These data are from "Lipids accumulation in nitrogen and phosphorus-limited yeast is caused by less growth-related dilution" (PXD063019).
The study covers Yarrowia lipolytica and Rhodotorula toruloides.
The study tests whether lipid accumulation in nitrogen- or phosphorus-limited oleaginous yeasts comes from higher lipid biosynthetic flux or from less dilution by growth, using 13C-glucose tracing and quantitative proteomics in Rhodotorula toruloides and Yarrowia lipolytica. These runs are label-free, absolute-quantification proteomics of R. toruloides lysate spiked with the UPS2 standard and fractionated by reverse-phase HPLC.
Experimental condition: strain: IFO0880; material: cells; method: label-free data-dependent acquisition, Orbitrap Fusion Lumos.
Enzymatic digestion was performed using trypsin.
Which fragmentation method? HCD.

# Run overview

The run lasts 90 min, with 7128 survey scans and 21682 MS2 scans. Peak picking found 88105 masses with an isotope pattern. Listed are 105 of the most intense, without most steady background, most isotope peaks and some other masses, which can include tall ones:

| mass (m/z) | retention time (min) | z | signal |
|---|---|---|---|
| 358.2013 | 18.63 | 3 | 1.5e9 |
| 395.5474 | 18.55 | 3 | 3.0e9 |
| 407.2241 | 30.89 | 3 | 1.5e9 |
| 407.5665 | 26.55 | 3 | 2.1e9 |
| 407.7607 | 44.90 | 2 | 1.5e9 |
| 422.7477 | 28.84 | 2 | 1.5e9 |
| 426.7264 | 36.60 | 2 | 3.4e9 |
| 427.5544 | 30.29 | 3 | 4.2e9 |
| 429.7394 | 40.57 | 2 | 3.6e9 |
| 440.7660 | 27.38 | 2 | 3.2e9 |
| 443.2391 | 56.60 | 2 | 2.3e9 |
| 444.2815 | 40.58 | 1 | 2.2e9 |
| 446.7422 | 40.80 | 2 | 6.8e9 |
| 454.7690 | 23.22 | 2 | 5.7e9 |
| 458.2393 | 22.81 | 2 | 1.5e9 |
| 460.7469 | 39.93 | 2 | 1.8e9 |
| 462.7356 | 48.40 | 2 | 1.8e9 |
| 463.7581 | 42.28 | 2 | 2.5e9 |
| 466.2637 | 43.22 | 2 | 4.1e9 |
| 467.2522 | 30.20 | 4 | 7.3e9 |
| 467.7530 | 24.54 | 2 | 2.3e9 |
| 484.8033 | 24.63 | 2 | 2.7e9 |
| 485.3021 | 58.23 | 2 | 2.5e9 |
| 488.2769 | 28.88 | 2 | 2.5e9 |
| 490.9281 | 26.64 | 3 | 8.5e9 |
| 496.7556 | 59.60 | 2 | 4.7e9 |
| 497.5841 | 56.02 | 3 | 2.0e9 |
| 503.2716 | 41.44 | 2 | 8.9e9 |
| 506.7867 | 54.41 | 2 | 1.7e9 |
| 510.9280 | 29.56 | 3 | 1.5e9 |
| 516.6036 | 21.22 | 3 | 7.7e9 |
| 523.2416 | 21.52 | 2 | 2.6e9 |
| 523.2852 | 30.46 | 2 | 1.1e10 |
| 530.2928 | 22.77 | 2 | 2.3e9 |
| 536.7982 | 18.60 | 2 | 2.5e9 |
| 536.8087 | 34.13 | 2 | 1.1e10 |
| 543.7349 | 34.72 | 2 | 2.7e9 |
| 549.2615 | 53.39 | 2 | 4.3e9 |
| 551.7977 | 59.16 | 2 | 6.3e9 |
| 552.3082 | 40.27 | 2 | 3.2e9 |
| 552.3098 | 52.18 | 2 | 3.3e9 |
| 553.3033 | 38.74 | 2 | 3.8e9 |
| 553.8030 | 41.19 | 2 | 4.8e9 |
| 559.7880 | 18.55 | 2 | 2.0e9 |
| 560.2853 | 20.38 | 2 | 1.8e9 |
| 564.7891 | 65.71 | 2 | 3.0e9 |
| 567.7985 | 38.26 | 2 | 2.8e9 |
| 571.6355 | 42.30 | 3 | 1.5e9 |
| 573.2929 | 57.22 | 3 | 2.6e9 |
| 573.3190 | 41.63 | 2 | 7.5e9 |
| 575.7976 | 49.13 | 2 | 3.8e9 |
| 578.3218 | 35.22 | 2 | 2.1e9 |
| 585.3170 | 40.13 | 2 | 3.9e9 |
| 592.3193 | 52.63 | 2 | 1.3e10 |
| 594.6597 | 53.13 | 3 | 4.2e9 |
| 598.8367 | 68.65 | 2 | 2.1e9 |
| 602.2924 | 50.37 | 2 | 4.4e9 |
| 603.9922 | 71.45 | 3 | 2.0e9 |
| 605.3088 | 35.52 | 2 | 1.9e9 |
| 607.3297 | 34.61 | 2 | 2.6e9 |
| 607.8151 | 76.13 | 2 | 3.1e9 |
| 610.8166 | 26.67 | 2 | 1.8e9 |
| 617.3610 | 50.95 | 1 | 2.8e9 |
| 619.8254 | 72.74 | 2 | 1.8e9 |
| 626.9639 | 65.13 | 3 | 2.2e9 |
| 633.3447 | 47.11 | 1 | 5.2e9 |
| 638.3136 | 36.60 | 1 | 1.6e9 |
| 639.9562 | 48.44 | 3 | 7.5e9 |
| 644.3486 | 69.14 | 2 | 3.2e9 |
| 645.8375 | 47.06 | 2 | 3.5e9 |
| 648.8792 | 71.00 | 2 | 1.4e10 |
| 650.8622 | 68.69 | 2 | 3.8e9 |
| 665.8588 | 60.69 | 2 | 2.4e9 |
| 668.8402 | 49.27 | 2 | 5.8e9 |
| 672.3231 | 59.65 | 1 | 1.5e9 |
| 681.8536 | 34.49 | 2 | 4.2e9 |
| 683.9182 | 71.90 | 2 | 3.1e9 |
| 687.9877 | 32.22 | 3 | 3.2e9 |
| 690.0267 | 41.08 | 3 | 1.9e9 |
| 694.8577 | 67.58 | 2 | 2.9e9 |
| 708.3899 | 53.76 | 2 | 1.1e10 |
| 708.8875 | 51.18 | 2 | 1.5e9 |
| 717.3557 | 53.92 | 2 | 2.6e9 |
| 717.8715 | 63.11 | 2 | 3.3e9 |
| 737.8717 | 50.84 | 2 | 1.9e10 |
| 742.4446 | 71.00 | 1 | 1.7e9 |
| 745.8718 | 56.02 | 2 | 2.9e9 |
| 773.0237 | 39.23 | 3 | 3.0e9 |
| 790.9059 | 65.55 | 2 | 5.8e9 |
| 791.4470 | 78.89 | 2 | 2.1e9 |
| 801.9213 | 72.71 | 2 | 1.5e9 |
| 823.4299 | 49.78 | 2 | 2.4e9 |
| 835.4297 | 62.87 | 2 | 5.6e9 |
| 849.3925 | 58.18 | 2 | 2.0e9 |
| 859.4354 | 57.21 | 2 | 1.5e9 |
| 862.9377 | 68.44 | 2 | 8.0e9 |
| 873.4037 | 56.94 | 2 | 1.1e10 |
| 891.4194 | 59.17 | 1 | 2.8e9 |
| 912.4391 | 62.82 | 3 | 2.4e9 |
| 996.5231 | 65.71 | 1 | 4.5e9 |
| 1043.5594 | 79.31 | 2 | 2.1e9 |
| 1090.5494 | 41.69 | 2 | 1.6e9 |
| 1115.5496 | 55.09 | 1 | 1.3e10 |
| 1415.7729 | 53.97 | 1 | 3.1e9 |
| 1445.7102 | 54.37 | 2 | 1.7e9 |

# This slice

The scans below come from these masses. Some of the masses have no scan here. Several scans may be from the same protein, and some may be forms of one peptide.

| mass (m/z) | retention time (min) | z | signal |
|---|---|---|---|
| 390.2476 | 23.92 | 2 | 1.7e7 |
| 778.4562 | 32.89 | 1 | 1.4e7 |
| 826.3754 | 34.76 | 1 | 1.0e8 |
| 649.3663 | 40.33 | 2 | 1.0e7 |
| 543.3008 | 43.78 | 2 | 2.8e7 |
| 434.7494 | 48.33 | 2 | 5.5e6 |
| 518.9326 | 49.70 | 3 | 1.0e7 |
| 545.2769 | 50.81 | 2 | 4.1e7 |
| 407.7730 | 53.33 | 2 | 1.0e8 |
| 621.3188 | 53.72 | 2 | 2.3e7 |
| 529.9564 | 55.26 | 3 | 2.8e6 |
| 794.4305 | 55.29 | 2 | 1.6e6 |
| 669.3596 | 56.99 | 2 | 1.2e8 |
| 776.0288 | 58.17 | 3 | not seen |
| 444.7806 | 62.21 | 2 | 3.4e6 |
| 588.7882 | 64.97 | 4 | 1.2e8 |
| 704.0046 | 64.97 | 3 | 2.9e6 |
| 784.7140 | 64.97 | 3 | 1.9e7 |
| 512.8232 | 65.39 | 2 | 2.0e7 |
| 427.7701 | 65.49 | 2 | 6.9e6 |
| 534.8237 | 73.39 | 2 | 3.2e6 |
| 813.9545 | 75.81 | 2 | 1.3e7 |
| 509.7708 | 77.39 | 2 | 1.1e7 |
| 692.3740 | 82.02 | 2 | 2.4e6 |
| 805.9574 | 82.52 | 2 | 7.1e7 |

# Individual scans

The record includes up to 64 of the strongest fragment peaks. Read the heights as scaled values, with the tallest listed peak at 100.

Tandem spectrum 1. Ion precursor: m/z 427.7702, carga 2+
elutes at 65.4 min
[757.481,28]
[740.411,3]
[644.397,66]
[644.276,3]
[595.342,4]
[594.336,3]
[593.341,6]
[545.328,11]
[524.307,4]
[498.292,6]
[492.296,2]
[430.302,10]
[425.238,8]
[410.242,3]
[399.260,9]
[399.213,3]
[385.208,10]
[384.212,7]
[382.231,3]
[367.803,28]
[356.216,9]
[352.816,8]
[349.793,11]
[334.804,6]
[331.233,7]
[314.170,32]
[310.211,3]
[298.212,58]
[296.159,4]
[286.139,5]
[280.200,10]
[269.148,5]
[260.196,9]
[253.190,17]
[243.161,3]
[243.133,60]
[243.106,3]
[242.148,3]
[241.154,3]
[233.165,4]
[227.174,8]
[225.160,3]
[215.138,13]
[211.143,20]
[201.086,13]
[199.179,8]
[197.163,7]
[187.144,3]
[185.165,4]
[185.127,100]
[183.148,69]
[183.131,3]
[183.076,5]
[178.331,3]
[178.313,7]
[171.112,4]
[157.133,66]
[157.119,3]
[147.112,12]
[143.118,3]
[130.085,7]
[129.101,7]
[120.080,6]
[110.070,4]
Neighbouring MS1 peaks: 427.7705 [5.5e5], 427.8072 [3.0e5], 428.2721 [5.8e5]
Fragment ions: 183.148 a2 | 644.397 y6 | 314.170 internal VDV | 757.481 y7 | 211.143 b2 | 147.112 y1 | 545.328 y5 | 385.208 internal VDVA | 430.302 y4 | 260.196 y2 | 425.238 b4 | 331.233 y3 | 129.101 y1-H2O | 130.085 y1-NH3 | 286.139 internal DVA | 524.307 b5 | 595.342 b6 | 310.211 b3
Proposed sequence: PIVDVALK [0.99]
From: BY PROTMAP: gi|647399608|emb|CDR44506.1| RHTO0S09e05138g1_1 [Rhodosporidium toruloides] (FGENESH: predicted gene_11.134, A0A0K3CM68)

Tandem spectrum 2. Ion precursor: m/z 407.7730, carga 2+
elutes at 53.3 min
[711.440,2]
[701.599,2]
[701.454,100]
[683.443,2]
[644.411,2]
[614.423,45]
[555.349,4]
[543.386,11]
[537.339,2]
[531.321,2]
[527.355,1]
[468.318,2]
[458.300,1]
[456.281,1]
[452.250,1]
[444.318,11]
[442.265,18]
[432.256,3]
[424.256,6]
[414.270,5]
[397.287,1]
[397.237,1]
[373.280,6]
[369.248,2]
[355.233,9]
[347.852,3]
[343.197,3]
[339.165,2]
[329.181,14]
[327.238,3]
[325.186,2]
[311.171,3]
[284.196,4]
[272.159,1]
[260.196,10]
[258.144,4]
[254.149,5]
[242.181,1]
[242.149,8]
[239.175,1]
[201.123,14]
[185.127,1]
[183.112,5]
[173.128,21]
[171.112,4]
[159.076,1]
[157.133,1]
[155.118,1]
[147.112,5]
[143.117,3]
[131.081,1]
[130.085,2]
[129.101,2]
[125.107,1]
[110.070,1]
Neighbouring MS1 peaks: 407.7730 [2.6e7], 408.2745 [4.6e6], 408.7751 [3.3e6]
Fragment ions: 701.454 y7 | 614.423 y6 | 173.128 a2 | 442.265 b5 | 201.123 b2 | 329.181 internal SAVA | 444.318 y4 | 543.386 y5 | 260.196 y2 | 355.233 internal AVAL | 242.149 internal AVA | 424.256 b5-H2O | 373.280 y3 | 147.112 y1 | 254.149 b3-H2O | 183.112 b2-H2O | 414.270 a5 | 555.349 b6 | 258.144 internal SAV | 284.196 internal VAL | 171.112 internal AV | 143.117 internal AV-CO | 129.101 y1-H2O | 130.085 y1-NH3 | 683.443 y7-H2O | 537.339 b6-H2O | 527.355 a6 | 131.081 internal SA-CO | 185.127 internal AL | 159.076 internal SA | 272.159 b3 | 157.133 internal AL-CO
Proposed sequence: ISAVALIK [0.99]
From: COP9 signalosome complex subunit 5 (FGENESH: predicted gene_10.162, A0A0K3CIH9)

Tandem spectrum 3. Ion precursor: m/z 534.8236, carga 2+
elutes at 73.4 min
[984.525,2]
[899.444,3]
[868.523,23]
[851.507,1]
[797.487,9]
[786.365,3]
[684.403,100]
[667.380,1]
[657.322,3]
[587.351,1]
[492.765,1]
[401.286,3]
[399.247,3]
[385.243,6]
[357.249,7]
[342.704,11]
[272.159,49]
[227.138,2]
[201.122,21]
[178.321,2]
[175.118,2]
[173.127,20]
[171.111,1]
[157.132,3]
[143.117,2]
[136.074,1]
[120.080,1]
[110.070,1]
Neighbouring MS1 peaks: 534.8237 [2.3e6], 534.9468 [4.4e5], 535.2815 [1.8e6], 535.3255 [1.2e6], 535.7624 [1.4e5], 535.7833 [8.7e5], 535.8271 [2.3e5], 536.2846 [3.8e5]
Fragment ions: 684.403 y6 | 272.159 b3 | 868.523 y8 | 201.122 b2 | 173.127 a2 | 342.704 y6++ | 797.487 y7 | 357.249 a4 | 385.243 b4 | 401.286 y3 | 399.247 y7++ | 175.118 y1 | 587.351 y5 | 667.380 y6-NH3
Proposed sequence: SLAIPADILR [0.99]
From: BY PROTMAP: gi|647399608|emb|CDR44506.1| RHTO0S09e05138g1_1 [Rhodosporidium toruloides] (FGENESH: predicted gene_11.134, A0A0K3CM68)

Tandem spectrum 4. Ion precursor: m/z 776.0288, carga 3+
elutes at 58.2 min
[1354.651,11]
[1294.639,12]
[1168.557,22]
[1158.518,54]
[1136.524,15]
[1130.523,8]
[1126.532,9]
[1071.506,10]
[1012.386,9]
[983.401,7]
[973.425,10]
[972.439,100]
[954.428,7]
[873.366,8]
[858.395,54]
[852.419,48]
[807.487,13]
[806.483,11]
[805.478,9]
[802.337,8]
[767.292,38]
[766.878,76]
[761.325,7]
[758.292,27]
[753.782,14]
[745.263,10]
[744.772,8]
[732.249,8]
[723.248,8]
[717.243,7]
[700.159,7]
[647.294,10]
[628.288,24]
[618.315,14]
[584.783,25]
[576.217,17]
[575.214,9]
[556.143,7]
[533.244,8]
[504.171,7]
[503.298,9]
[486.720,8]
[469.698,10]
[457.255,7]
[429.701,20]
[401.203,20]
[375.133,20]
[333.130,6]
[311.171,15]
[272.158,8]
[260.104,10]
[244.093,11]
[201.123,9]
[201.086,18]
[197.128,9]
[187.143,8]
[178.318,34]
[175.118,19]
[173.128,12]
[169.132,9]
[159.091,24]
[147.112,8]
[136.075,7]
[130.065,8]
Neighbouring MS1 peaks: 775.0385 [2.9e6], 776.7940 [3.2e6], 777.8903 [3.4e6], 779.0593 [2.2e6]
Fragment ions: 972.439 b9 | 858.395 y7 | 1158.518 b10 | 584.783 y10++ | 159.091 imm W | 628.288 b11++ | 1168.557 y10 | 429.701 y7++ | 175.118 y1 | 311.171 internal PVN | 1354.651 b12 | 1071.506 y9 | 647.294 y5 | 802.337 b7 | 1130.523 a10 | 873.366 b8 | 486.720 b9++ | 954.428 b9-H2O | 136.075 imm Y
Proposed sequence: YQ(+0.98)TGDHVAVWPVNPNDEVER [0.85]
From: NADPH--cytochrome P450 reductase (AAT19DRAFT_13286, A0A2T0AE44)

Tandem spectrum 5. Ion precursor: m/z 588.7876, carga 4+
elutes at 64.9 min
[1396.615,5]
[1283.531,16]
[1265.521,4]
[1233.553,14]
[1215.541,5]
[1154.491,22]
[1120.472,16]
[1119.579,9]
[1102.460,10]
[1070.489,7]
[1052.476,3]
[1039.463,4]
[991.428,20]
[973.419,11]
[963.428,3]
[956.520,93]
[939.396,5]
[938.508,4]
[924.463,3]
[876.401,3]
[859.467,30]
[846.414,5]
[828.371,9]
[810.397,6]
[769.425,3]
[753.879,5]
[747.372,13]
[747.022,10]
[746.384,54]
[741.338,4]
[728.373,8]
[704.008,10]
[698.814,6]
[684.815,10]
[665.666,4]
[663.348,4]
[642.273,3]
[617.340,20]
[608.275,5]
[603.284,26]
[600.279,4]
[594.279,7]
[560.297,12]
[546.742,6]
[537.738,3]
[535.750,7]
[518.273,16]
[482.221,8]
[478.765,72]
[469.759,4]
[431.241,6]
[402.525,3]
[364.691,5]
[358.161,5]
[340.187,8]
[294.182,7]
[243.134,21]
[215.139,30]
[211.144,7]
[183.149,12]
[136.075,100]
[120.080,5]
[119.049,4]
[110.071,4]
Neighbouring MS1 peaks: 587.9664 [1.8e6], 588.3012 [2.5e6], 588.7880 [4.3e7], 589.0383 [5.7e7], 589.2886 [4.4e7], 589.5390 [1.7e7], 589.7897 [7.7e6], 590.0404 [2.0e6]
Fragment ions: 136.075 imm Y | 956.520 y8 | 478.765 y8++ | 746.384 y6 | 215.139 a2 | 859.467 y7 | 243.134 b2 | 617.340 y5 | 518.273 y4 | 1233.553 b11 | 183.149 internal PL-CO | 560.297 y9++ | 747.022 y19+++ | 704.008 y18+++ | 1119.579 y9 | 728.373 y6-H2O | 340.187 internal PLE | 1070.489 b10 | 535.750 b10++ | 211.144 internal PL | 294.182 y2 | 431.241 y3 | 698.814 b12++ | 364.691 y6-H2O++ | 608.275 b11-H2O++ | 1396.615 b12 | 1215.541 b11-H2O | 846.414 y14++ | 120.080 imm F | 358.161 b3 | 663.348 internal PLEVSH | 469.759 y8-H2O++ | 665.666 y17+++ | 110.071 imm H | 938.508 y8-H2O | 1052.476 b10-H2O | 924.463 y16++
Proposed sequence: IEDFGVHANSYYPLEVSHFK [0.99]
From: COP9 signalosome complex subunit 5 (FGENESH: predicted gene_10.162, A0A0K3CIH9)

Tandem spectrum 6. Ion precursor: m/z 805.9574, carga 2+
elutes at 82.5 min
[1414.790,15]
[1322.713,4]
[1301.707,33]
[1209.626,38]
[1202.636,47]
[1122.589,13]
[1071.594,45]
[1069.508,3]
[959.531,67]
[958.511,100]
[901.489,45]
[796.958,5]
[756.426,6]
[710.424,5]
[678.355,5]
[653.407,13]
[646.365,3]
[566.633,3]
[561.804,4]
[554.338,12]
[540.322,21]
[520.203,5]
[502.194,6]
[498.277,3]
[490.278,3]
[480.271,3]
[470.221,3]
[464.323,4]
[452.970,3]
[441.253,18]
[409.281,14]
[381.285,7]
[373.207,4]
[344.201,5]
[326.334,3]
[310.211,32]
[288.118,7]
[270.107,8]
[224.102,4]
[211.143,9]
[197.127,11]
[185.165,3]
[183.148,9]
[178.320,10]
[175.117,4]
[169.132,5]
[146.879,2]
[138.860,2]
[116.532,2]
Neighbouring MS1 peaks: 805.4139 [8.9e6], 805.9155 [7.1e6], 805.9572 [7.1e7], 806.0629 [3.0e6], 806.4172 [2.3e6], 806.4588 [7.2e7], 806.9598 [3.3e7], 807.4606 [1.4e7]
Fragment ions: 958.511 y10 | 1202.636 y12 | 1071.594 y11 | 901.489 y9 | 1301.707 y13 | 310.211 b3 | 540.322 b5 | 441.253 internal PIVM | 1414.790 y14 | 409.281 b4 | 653.407 b6 | 554.338 internal PIVMI | 197.127 b2 | 211.143 internal PI | 183.148 internal PI-CO | 381.285 a4 | 756.426 y15++ | 796.958 precursor-H2O++ | 169.132 a2 | 344.201 internal IVM | 710.424 b7 | 175.117 y1 | 646.365 y6 | 490.278 y4
Proposed sequence: VPIVMIGPGTGVAPFR [0.99]
From: NADPH--cytochrome P450 reductase (AAT19DRAFT_13286, A0A2T0AE44)

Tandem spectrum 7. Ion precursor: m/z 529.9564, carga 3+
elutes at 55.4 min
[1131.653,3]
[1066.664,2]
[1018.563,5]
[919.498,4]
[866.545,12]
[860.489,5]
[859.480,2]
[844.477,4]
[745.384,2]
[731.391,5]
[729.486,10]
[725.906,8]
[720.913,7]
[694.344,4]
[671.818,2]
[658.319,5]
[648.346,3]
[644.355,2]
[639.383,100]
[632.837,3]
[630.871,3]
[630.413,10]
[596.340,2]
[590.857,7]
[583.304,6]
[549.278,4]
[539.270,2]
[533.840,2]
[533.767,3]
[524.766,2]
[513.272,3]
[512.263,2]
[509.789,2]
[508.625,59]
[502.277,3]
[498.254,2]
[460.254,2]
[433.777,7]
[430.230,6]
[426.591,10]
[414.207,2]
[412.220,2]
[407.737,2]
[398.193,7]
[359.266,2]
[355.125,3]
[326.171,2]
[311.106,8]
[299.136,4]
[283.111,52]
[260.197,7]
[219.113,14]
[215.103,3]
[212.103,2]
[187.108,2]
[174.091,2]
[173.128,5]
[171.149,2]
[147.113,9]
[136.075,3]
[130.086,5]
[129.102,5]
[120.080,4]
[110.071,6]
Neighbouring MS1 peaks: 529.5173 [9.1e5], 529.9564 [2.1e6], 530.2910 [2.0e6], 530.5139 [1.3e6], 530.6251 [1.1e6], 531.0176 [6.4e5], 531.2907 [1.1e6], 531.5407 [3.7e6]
Fragment ions: 639.383 y12++ | 508.625 precursor-CH4SO+++ | 283.111 a2 | 866.545 y8 | 426.591 y12+++ | 729.486 y7 | 630.413 y6 | 147.113 y1 | 311.106 b2 | 433.777 y8++ | 720.913 y13++ | 260.197 y2 | 590.857 y11++ | 110.071 imm H | 129.102 y1-H2O | 658.319 b6-CH4SO | 130.086 y1-NH3 | 299.136 internal PNS | 549.278 internal PNSIH | 630.871 y12-NH3++ | 136.075 imm Y | 648.346 internal PNSIHV | 212.103 internal PN | 1066.664 y10 | 412.220 internal PNSI | 359.266 y3 | 533.840 y10++
Proposed sequence: M(+15.99)YPNSIHVTAVVLK [0.99]
From: NADPH--cytochrome P450 reductase (AAT19DRAFT_13286, A0A2T0AE44)

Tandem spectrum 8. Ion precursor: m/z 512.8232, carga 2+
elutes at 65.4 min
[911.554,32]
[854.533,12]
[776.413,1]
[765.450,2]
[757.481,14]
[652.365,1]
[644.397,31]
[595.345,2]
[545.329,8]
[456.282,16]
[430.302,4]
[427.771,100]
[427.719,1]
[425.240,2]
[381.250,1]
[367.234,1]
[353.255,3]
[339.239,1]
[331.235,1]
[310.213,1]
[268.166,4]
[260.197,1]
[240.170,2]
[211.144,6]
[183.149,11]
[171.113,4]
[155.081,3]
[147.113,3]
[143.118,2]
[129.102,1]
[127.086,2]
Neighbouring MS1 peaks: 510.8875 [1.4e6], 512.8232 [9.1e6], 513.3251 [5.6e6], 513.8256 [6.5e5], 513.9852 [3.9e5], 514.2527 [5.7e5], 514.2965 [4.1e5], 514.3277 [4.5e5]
Relative to scan 1, the neutral mass is about 170.11 Da heavier. The peaks in common include that scan's y1, y2, y3, y4, y5, y6 and y7. Shifted by that mass: scan 1's b2 to 381.250 (b4 here), b4 to 595.345 (b6 here), b6 to 765.450 (b8 here).
Fragment ions: 427.771 y8++ | 911.554 y9 | 644.397 y6 | 456.282 y9++ | 757.481 y7 | 854.533 y8 | 183.149 internal PI-CO | 545.329 y5 | 211.144 internal PI | 171.113 b2 | 268.166 b3 | 430.302 y4 | 155.081 internal GP | 147.113 y1 | 353.255 a4 | 127.086 internal GP-CO | 595.345 b6 | 425.240 internal PIVD | 765.450 b8 | 240.170 a3 | 143.118 a2 | 367.234 internal GPIV | 260.197 y2 | 331.235 y3 | 129.102 y1-H2O | 381.250 b4 | 310.213 internal PIV
Proposed sequence: IGPIVDVALK [0.99]
From: BY PROTMAP: gi|647399608|emb|CDR44506.1| RHTO0S09e05138g1_1 [Rhodosporidium toruloides] (FGENESH: predicted gene_11.134, A0A0K3CM68)

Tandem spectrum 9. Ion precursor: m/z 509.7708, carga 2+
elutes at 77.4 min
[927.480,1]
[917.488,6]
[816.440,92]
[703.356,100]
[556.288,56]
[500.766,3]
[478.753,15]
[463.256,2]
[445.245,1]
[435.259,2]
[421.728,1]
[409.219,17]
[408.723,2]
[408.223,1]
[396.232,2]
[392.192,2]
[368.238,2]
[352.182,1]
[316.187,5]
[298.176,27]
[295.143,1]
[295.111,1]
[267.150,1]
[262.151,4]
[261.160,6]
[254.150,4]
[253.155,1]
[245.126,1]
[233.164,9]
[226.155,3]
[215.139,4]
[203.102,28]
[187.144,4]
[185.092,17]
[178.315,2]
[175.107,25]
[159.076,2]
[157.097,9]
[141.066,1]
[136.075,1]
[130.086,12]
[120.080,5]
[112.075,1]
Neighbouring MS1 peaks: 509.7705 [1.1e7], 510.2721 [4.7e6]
Fragment ions: 703.356 y5 | 816.440 y6 | 556.288 y4 | 203.102 b2 | 298.176 b3-H2O | 175.107 a2 | 185.092 b2-H2O | 409.219 y3 | 233.164 internal LF-CO | 917.488 y7 | 261.160 internal LF | 316.187 b3 | 120.080 imm F | 187.144 internal TL-CO | 215.139 internal TL | 262.151 y2 | 500.766 precursor-H2O++ | 408.723 y6++ | 463.256 b4 | 392.192 y3-NH3 | 435.259 a4 | 267.150 internal FF-CO | 445.245 b4-H2O | 352.182 y5++ | 295.143 internal FF | 245.126 y2-NH3
Proposed sequence: TTLFFFSR [0.99]
From: BY PROTMAP: gi|647399608|emb|CDR44506.1| RHTO0S09e05138g1_1 [Rhodosporidium toruloides] (FGENESH: predicted gene_11.134, A0A0K3CM68)

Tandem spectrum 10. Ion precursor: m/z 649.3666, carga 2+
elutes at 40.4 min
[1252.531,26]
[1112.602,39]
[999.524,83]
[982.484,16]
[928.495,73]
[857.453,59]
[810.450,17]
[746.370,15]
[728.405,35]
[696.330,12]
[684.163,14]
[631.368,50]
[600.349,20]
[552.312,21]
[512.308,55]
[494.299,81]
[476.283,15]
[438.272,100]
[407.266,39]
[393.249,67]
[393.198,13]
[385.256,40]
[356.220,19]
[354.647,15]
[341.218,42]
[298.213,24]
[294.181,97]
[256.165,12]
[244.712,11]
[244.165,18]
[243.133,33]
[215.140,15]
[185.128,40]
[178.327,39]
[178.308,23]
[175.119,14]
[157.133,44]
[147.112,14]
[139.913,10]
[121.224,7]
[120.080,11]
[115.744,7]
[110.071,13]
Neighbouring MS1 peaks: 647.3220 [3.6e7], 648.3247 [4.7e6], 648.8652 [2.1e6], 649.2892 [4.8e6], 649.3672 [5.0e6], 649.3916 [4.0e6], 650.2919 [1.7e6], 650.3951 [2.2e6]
Fragment ions: 999.524 y9 | 928.495 y8 | 857.453 y7 | 157.133 a2 | 185.128 b2 | 385.256 y3 | 1112.602 y10 | 728.405 y6 | 298.213 b3 | 600.349 y5 | 982.484 y9-NH3 | 175.119 y1 | 256.165 internal IAA
Proposed sequence: AIIAAEQSQPIR picked at isotope +1 [0.99]
From: BY PROTMAP: gi|647399608|emb|CDR44506.1| RHTO0S09e05138g1_1 [Rhodosporidium toruloides] (FGENESH: predicted gene_11.134, A0A0K3CM68)

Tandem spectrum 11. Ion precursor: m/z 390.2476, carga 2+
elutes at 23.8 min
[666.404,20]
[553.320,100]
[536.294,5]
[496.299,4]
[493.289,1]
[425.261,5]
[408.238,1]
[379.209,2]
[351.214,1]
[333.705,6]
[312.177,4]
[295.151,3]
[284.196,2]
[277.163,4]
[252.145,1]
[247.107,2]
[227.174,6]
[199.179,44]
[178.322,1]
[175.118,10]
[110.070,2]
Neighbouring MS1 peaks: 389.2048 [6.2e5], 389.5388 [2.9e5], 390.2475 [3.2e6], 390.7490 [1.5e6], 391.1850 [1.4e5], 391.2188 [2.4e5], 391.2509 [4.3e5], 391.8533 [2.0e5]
Fragment ions: 553.320 y5 | 199.179 a2 | 666.404 y6 | 175.118 y1 | 227.174 b2 | 333.705 y6++ | 536.294 y5-NH3 | 425.261 y3 | 312.177 y2 | 277.163 y5++ | 496.299 y4 | 295.151 y2-NH3 | 110.070 imm H | 284.196 b3 | 379.209 internal GAIH | 408.238 y3-NH3
Proposed sequence: IIGAIHR [0.99]
From: NADPH--cytochrome P450 reductase (AAT19DRAFT_13286, A0A2T0AE44)

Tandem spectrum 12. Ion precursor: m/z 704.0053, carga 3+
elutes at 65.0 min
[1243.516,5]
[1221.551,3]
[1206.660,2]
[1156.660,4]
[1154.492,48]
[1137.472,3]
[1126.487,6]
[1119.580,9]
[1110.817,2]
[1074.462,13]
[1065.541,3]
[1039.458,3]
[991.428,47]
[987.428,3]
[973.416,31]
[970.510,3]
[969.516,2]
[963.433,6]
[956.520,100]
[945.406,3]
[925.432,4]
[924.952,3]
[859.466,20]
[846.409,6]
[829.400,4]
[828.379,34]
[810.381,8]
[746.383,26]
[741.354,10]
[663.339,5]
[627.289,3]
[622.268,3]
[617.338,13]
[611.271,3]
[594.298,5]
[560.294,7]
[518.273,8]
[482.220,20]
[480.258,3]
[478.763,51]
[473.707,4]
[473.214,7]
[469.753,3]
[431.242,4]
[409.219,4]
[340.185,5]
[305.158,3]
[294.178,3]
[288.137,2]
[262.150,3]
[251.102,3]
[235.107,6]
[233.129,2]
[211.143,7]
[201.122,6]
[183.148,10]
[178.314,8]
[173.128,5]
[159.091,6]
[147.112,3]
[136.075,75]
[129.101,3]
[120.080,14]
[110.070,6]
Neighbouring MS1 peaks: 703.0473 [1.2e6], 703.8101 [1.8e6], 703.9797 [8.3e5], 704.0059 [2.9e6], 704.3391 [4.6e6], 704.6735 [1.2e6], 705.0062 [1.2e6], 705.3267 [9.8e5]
Compared with scan 5, the neutral mass is about 242.13 Da lighter. The two peak together, so the shorter may have broken off the longer in the ion source. Shared peaks include that scan's y5, y6, y7, y8, y8++, y9, y9++ and y14++. Shifted by that mass: scan 5's b11 to 991.428 (b9 here), b12 to 1154.492 (b10 here).
Fragment ions: 956.520 y8 | 136.075 imm Y | 478.763 y8++ | 1154.492 b10 | 991.428 b9 | 973.416 b9-H2O | 746.383 y6 | 859.466 y7 | 120.080 imm F | 617.338 y5 | 183.148 internal PL-CO | 1119.580 y9 | 518.273 y4 | 211.143 internal PL | 560.294 y9++ | 846.409 y14++ | 110.070 imm H | 235.107 a2 | 963.433 a9 | 340.185 internal PLE | 431.242 y3 | 1137.472 b10-NH3 | 469.753 y8-H2O++ | 129.101 y1-H2O | 627.289 b6 | 147.112 y1 | 294.178 y2 | 251.102 internal SY
Proposed sequence: DFGVHANSYYPLEVSHFK [0.99]
From: COP9 signalosome complex subunit 5 (FGENESH: predicted gene_10.162, A0A0K3CIH9)

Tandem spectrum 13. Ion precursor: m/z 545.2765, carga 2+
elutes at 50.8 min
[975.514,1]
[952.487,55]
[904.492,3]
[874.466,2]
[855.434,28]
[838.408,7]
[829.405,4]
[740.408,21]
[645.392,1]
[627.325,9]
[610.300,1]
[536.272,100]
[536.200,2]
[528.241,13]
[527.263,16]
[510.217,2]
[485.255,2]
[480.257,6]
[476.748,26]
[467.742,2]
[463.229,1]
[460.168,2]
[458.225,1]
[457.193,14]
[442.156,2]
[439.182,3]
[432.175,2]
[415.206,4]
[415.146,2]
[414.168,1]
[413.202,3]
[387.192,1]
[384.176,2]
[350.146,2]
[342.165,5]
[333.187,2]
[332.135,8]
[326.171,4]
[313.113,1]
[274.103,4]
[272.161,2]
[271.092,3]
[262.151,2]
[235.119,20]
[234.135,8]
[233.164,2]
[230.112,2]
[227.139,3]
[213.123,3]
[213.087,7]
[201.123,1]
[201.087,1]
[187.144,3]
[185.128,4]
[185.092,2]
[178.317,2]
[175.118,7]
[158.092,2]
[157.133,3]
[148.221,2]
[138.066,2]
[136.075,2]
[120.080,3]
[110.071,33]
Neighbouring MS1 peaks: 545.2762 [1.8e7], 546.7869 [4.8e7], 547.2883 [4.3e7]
Fragment ions: 536.272 precursor-H2O++ | 952.487 y8 | 110.071 imm H | 855.434 y7 | 476.748 y8++ | 740.408 y6 | 235.119 b2 | 627.325 y5 | 332.135 b3-H2O | 175.118 y1 | 213.087 internal PD | 838.408 y7-NH3 | 480.257 y4 | 326.171 internal PDL | 120.080 imm F | 185.092 internal PD-CO | 333.187 y3 | 262.151 y2 | 467.742 y8-H2O++ | 350.146 b3 | 158.092 y1-NH3 | 458.225 b8++ | 463.229 b4 | 610.300 b5
Proposed sequence: HPDLFFASR [0.99]
From: BY PROTMAP: gi|647399608|emb|CDR44506.1| RHTO0S09e05138g1_1 [Rhodosporidium toruloides] (FGENESH: predicted gene_11.134, A0A0K3CM68)

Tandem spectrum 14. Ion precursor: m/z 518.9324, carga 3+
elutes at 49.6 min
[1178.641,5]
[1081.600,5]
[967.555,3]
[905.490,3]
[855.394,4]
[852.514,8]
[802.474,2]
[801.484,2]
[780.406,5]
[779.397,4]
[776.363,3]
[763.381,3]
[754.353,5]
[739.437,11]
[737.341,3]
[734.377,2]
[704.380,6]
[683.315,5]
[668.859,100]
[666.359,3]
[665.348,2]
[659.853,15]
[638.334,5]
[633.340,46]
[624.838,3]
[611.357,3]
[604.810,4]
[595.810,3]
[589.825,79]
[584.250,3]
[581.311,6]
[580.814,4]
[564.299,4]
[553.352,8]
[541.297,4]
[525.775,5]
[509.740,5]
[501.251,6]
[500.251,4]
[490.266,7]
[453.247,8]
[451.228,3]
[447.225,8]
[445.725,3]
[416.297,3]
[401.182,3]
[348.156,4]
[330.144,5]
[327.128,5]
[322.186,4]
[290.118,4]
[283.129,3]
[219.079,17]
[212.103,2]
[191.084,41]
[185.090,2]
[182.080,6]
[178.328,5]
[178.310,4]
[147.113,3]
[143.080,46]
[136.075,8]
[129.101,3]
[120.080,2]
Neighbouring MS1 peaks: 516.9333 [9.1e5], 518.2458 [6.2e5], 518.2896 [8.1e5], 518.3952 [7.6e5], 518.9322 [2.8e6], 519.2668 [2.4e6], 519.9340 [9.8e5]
Fragment ions: 668.859 y11++ | 589.825 y9++ | 633.340 y10++ | 191.084 a2 | 219.079 b2 | 659.853 y11-H2O++ | 739.437 y5 | 553.352 y4 | 852.514 y6 | 581.311 y9-NH3++ | 327.128 internal PND | 1081.600 y8 | 1178.641 y9 | 290.118 b3 | 580.814 y9-H2O++ | 541.297 y8++ | 129.101 y1-H2O | 967.555 y7 | 147.113 y1 | 624.838 y10-NH3++ | 416.297 y3 | 734.377 y12++ | 185.090 internal SP | 212.103 internal PN
Proposed sequence: SMASPNDLWHLRK [0.99]
From: BY PROTMAP: gi|647399608|emb|CDR44506.1| RHTO0S09e05138g1_1 [Rhodosporidium toruloides] (FGENESH: predicted gene_11.134, A0A0K3CM68)

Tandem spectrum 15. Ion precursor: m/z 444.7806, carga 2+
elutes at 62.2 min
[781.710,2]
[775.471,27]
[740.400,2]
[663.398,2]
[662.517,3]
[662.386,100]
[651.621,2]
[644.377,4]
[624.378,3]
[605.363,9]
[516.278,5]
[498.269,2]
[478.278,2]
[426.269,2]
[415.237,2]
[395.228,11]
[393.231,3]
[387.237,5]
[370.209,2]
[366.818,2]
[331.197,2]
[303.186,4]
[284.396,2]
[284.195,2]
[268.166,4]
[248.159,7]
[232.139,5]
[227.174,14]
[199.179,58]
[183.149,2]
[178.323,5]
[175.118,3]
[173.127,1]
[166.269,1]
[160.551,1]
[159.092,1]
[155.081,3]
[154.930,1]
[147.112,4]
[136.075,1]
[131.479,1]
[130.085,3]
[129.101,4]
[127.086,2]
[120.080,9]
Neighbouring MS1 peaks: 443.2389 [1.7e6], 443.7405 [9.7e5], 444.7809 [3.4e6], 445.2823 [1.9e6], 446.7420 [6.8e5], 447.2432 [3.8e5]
Fragment ions: 662.386 y6 | 199.179 a2 | 775.471 y7 | 227.174 b2 | 395.228 y3 | 605.363 y5 | 120.080 imm F | 248.159 y2 | 147.112 y1 | 303.186 y5++ | 268.166 internal LGP | 644.377 y6-H2O | 129.101 y1-H2O | 155.081 internal GP | 130.085 y1-NH3 | 284.195 b3 | 127.086 internal GP-CO
Proposed sequence: LLGPIFTK [0.99]
From: BY PROTMAP: gi|647399608|emb|CDR44506.1| RHTO0S09e05138g1_1 [Rhodosporidium toruloides] (FGENESH: predicted gene_11.134, A0A0K3CM68)

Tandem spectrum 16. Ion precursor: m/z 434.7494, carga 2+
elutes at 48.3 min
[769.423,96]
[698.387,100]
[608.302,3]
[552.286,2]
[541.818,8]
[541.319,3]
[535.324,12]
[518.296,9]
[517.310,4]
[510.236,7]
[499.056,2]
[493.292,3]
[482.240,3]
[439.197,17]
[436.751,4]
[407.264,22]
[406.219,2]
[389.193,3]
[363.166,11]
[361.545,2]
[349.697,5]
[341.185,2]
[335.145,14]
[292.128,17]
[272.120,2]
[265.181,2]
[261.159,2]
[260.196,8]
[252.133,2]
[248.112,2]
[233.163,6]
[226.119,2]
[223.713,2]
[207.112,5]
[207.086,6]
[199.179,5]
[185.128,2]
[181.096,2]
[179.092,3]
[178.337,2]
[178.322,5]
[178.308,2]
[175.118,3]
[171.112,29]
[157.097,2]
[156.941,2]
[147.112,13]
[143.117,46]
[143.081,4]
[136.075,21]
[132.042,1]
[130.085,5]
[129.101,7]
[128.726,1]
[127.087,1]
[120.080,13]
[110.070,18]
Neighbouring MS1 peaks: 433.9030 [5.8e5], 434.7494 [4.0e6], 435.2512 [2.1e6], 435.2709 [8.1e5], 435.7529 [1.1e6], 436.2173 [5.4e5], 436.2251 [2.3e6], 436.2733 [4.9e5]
Fragment ions: 698.387 y5 | 769.423 y6 | 143.117 a2 | 171.112 b2 | 407.264 y3 | 136.075 imm Y | 439.197 internal YQF | 292.128 internal YQ | 120.080 imm F | 147.112 y1 | 535.324 y4 | 363.166 internal AYQ | 518.296 y4-NH3 | 260.196 y2 | 510.236 internal AYQF | 129.101 y1-H2O | 233.163 internal FL-CO | 349.697 y5++ | 130.085 y1-NH3 | 517.310 y4-H2O | 261.159 internal FL | 341.185 y5-NH3++
Proposed sequence: VAYQFLK [0.98]
From: BY PROTMAP: gi|647399608|emb|CDR44506.1| RHTO0S09e05138g1_1 [Rhodosporidium toruloides] (FGENESH: predicted gene_11.134, A0A0K3CM68)

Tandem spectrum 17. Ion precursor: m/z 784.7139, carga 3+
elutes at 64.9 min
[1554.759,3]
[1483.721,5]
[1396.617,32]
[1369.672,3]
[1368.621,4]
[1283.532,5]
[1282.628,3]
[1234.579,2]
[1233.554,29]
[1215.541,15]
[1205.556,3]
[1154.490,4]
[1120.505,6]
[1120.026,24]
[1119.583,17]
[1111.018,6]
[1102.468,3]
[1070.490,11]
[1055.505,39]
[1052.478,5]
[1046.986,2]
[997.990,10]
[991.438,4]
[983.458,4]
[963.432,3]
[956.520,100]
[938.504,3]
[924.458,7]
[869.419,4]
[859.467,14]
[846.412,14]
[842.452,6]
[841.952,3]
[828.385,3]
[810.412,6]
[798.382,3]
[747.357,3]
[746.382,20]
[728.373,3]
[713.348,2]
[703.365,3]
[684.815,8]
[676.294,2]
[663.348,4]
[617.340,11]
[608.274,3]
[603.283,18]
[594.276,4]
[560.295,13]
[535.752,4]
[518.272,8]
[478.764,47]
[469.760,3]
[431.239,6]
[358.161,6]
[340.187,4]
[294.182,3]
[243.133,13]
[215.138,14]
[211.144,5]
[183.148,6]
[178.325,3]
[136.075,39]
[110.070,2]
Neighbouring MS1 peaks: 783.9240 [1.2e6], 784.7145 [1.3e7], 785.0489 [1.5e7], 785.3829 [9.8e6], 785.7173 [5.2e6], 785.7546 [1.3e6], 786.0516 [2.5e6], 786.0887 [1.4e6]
The same neutral mass as scan 5, in a different charge state and at about the same time. Recurring here: that scan's y6, y7, y8, y8++, y9, y9++, y14++ and y16++.
Fragment ions: 956.520 y8 | 478.764 y8++ | 136.075 imm Y | 1055.505 y18++ | 1396.617 b12 | 1233.554 b11 | 1120.026 y19++ | 746.382 y6 | 1119.583 y9 | 1215.541 b11-H2O | 215.138 a2 | 859.467 y7 | 846.412 y14++ | 560.295 y9++ | 243.133 b2 | 1070.490 b10 | 617.340 y5 | 997.990 y17++ | 518.272 y4 | 924.458 y16++ | 183.148 internal PL-CO | 1111.018 y19-H2O++ | 358.161 b3 | 431.239 y3 | 1052.478 b10-H2O | 211.144 internal PL | 1483.721 y12 | 663.348 internal PLEVSH | 983.458 b9 | 1368.621 a12 | 340.187 internal PLE | 535.752 b10++ | 869.419 b8 | 1205.556 a11 | 294.182 y2 | 1554.759 y13 | 938.504 y8-H2O | 728.373 y6-H2O | 469.760 y8-H2O++ | 1369.672 y11 | 608.274 b11-H2O++ | 798.382 b7 | 110.070 imm H | 1046.986 y18-NH3++
Proposed sequence: IEDFGVHANSYYPLEVSHFK [0.99]
From: COP9 signalosome complex subunit 5 (FGENESH: predicted gene_10.162, A0A0K3CIH9)

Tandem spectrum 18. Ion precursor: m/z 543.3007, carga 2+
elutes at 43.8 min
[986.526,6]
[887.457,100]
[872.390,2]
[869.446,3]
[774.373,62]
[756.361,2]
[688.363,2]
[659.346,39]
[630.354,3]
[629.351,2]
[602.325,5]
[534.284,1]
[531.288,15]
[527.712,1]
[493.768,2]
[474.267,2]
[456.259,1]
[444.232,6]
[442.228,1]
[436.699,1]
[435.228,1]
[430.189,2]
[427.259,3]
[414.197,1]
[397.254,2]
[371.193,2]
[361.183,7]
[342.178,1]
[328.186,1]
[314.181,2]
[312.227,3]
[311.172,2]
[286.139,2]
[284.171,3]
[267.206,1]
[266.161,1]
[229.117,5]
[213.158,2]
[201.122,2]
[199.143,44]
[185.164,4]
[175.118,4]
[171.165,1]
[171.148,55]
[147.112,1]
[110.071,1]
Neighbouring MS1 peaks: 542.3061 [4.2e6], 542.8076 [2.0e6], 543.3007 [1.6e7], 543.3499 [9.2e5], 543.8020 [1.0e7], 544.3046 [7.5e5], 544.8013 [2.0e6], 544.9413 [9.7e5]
Fragment ions: 887.457 y9 | 774.373 y8 | 171.148 a2 | 199.143 b2 | 659.346 y7 | 531.288 y5 | 361.183 y3 | 444.232 y9++ | 986.526 y10 | 602.325 y6 | 229.117 internal ID | 185.164 internal VI-CO | 175.118 y1 | 427.259 b4 | 312.227 b3 | 869.446 y9-H2O | 474.267 y4 | 286.139 internal IDG | 493.768 y10++ | 756.361 y8-H2O | 213.158 internal VI | 201.122 internal ID-CO | 328.186 internal VID | 456.259 y4-H2O | 435.228 y9-H2O++
Proposed sequence: VVIDGAGIGER [0.99]
From: BY PROTMAP: gi|342319950|gb|EGU11895.1| Major Facilitator Superfamily protein [Rhodotorula glutinis ATCC 204091] (FGENESH: predicted gene_2.275, A0A0K3C9N6)

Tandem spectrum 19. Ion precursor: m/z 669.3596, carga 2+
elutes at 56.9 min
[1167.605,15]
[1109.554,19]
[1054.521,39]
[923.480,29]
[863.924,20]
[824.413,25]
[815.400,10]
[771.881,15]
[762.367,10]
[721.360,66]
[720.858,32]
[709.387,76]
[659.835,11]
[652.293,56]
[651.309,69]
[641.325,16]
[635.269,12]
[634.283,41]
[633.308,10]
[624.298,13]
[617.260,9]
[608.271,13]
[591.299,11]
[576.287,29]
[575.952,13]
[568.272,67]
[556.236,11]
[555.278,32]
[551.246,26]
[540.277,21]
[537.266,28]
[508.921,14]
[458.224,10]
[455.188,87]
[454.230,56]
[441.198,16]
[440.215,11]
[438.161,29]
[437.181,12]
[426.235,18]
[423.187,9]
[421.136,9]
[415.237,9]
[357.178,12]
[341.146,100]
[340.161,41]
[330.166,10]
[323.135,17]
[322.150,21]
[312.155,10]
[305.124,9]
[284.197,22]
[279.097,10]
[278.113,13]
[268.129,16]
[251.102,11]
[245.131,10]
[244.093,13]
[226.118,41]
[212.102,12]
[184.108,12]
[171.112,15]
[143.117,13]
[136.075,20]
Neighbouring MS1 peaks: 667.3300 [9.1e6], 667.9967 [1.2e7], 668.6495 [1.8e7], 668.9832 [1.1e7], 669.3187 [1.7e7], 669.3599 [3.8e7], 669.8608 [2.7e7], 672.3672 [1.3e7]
Fragment ions: 709.387 y7 | 1054.521 y10 | 923.480 y9 | 824.413 y8 | 284.197 b3 | 171.112 b2 | 1167.605 y11 | 143.117 a2 | 415.237 b4
Proposed sequence: AVIMVDPGPDPVK [0.90]
From: BY PROTMAP: gi|647399608|emb|CDR44506.1| RHTO0S09e05138g1_1 [Rhodosporidium toruloides] (FGENESH: predicted gene_11.134, A0A0K3CM68)

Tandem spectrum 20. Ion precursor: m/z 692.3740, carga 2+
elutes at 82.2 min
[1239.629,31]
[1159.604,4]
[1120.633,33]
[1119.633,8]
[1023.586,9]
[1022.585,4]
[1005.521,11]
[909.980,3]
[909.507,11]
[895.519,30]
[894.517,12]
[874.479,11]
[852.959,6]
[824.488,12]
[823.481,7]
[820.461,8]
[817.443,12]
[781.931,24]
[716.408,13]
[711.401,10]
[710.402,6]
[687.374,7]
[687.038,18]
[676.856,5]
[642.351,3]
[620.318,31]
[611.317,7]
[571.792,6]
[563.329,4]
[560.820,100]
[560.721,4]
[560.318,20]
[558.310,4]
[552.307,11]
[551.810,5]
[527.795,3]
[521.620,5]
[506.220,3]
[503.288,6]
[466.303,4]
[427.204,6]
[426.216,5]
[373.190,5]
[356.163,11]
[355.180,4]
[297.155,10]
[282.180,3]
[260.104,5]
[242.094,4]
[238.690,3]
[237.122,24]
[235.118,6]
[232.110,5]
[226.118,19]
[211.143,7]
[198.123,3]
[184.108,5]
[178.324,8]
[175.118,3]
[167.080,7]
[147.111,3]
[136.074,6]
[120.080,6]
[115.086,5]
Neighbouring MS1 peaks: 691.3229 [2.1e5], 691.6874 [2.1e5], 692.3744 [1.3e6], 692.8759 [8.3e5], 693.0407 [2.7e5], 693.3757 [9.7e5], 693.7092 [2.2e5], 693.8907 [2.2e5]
Fragment ions: 237.122 a2 | 560.318 y9++ | 894.517 y7 | 1119.633 y9 | 823.481 y6 | 136.074 imm Y | 710.402 y5 | 120.080 imm F | 551.810 y9-NH3++ | 1022.585 y8 | 563.329 y4 | 175.118 y1
Proposed sequence: TYPQALFFQLR [0.98]
From: BY PROTMAP: gi|647399608|emb|CDR44506.1| RHTO0S09e05138g1_1 [Rhodosporidium toruloides] (FGENESH: predicted gene_11.134, A0A0K3CM68)

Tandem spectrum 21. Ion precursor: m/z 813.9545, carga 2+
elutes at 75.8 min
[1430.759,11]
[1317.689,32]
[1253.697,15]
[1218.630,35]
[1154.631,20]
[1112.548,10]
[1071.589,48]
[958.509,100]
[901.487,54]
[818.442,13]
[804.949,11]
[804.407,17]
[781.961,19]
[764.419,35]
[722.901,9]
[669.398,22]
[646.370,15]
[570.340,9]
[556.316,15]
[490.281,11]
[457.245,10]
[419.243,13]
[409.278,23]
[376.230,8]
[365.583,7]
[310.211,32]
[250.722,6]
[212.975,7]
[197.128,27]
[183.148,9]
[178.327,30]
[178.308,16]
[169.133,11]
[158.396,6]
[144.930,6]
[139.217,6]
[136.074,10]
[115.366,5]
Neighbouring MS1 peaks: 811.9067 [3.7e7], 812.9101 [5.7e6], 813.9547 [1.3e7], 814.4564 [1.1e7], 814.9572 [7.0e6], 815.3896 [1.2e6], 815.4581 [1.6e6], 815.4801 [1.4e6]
Relative to scan 6, the neutral mass is about 15.99 Da heavier. Recurring here: scan 6's b2, b3, b4, y4, y6, y9, y10 and y11. Shifted by that mass: that scan's b5 to 556.316, b6 to 669.398, y12 to 1218.630, y13 to 1317.689, y14 to 1430.759.
Fragment ions: 958.509 y10 | 901.487 y9 | 1071.589 y11 | 1218.630 y12 | 764.419 y15++ | 310.211 b3 | 1317.689 y13 | 197.128 b2 | 409.278 b4 | 669.398 b6 | 1154.631 y12-CH4SO | 646.370 y6 | 1253.697 y13-CH4SO | 556.316 b5 | 419.243 y3 | 490.281 y4 | 169.133 a2 | 804.949 precursor-H2O++ | 1430.759 y14 | 457.245 internal PIVM(+15.99)
Proposed sequence: VPIVM(+15.99)IGPGTGVAPFR [0.99]
From: NADPH--cytochrome P450 reductase (AAT19DRAFT_13286, A0A2T0AE44)

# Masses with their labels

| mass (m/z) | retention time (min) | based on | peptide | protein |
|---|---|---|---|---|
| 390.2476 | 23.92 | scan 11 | IIGAIHR | NADPH--cytochrome P450 reductase (A0A2T0AE44) |
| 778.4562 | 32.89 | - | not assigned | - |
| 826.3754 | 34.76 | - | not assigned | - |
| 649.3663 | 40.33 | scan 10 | AIIAAEQSQPIR picked at isotope +1 | BY PROTMAP: gi|647399608|emb|CDR44506.1| RHTO0S09e05138g1_1 [Rhodosporidium toruloides] (A0A0K3CM68) |
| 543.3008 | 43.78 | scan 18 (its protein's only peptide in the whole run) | VVIDGAGIGER | BY PROTMAP: gi|342319950|gb|EGU11895.1| Major Facilitator Superfamily protein [Rhodotorula glutinis ATCC 204091] (A0A0K3C9N6) (rests on one peptide) |
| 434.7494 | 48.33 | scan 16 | VAYQFLK | BY PROTMAP: gi|647399608|emb|CDR44506.1| RHTO0S09e05138g1_1 [Rhodosporidium toruloides] (A0A0K3CM68) |
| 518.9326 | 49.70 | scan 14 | SMASPNDLWHLRK | BY PROTMAP: gi|647399608|emb|CDR44506.1| RHTO0S09e05138g1_1 [Rhodosporidium toruloides] (A0A0K3CM68) |
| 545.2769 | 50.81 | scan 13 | HPDLFFASR | BY PROTMAP: gi|647399608|emb|CDR44506.1| RHTO0S09e05138g1_1 [Rhodosporidium toruloides] (A0A0K3CM68) |
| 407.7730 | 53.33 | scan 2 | ISAVALIK | COP9 signalosome complex subunit 5 (A0A0K3CIH9) |
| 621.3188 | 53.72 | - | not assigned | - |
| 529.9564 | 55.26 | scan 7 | M(+15.99)YPNSIHVTAVVLK | NADPH--cytochrome P450 reductase (A0A2T0AE44) |
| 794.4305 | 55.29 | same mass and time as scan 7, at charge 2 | M(+15.99)YPNSIHVTAVVLK | NADPH--cytochrome P450 reductase (A0A2T0AE44) |
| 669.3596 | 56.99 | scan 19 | AVIMVDPGPDPVK | BY PROTMAP: gi|647399608|emb|CDR44506.1| RHTO0S09e05138g1_1 [Rhodosporidium toruloides] (A0A0K3CM68) |
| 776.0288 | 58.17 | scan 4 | YQ(+0.98)TGDHVAVWPVNPNDEVER | NADPH--cytochrome P450 reductase (A0A2T0AE44) |
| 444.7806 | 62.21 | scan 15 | LLGPIFTK | BY PROTMAP: gi|647399608|emb|CDR44506.1| RHTO0S09e05138g1_1 [Rhodosporidium toruloides] (A0A0K3CM68) |
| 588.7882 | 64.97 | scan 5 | IEDFGVHANSYYPLEVSHFK | COP9 signalosome complex subunit 5 (A0A0K3CIH9) |
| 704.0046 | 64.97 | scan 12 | DFGVHANSYYPLEVSHFK | COP9 signalosome complex subunit 5 (A0A0K3CIH9) |
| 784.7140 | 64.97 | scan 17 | IEDFGVHANSYYPLEVSHFK | COP9 signalosome complex subunit 5 (A0A0K3CIH9) |
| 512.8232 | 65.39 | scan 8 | IGPIVDVALK | BY PROTMAP: gi|647399608|emb|CDR44506.1| RHTO0S09e05138g1_1 [Rhodosporidium toruloides] (A0A0K3CM68) |
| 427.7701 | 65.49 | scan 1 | PIVDVALK | BY PROTMAP: gi|647399608|emb|CDR44506.1| RHTO0S09e05138g1_1 [Rhodosporidium toruloides] (A0A0K3CM68) |
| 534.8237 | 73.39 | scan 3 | SLAIPADILR | BY PROTMAP: gi|647399608|emb|CDR44506.1| RHTO0S09e05138g1_1 [Rhodosporidium toruloides] (A0A0K3CM68) |
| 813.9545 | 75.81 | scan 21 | VPIVM(+15.99)IGPGTGVAPFR | NADPH--cytochrome P450 reductase (A0A2T0AE44) |
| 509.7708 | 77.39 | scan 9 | TTLFFFSR | BY PROTMAP: gi|647399608|emb|CDR44506.1| RHTO0S09e05138g1_1 [Rhodosporidium toruloides] (A0A0K3CM68) |
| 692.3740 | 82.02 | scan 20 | TYPQALFFQLR | BY PROTMAP: gi|647399608|emb|CDR44506.1| RHTO0S09e05138g1_1 [Rhodosporidium toruloides] (A0A0K3CM68) |
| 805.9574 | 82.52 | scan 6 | VPIVMIGPGTGVAPFR | NADPH--cytochrome P450 reductase (A0A2T0AE44) |

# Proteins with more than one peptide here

- Scans 1, 3, 8, 9, 10, 13, 14, 15, 16, 19 and 20: 11 peptides of BY PROTMAP: gi|647399608|emb|CDR44506.1| RHTO0S09e05138g1_1 [Rhodosporidium toruloides] (FGENESH: predicted gene_11.134, A0A0K3CM68). These scans cover residues 633-645, 1011-1020, 1032-1038, 1310-1317, 1502-1511, 1582-1589, 1601-1612, 1961-1969, 3109-3119 and 3523-3535 of its 3720 residues.
- Scans 2, 5, 12 and 17: 3 peptides of COP9 signalosome complex subunit 5 (FGENESH: predicted gene_10.162, A0A0K3CIH9). These scans cover residues 54-61 and 208-227 of its 389 residues.
- Scans 4, 6, 7, 11 and 21: 4 peptides of NADPH--cytochrome P450 reductase (AAT19DRAFT_13286, A0A2T0AE44). These scans cover residues 308-327, 440-446, 460-473 and 549-564 of its 739 residues.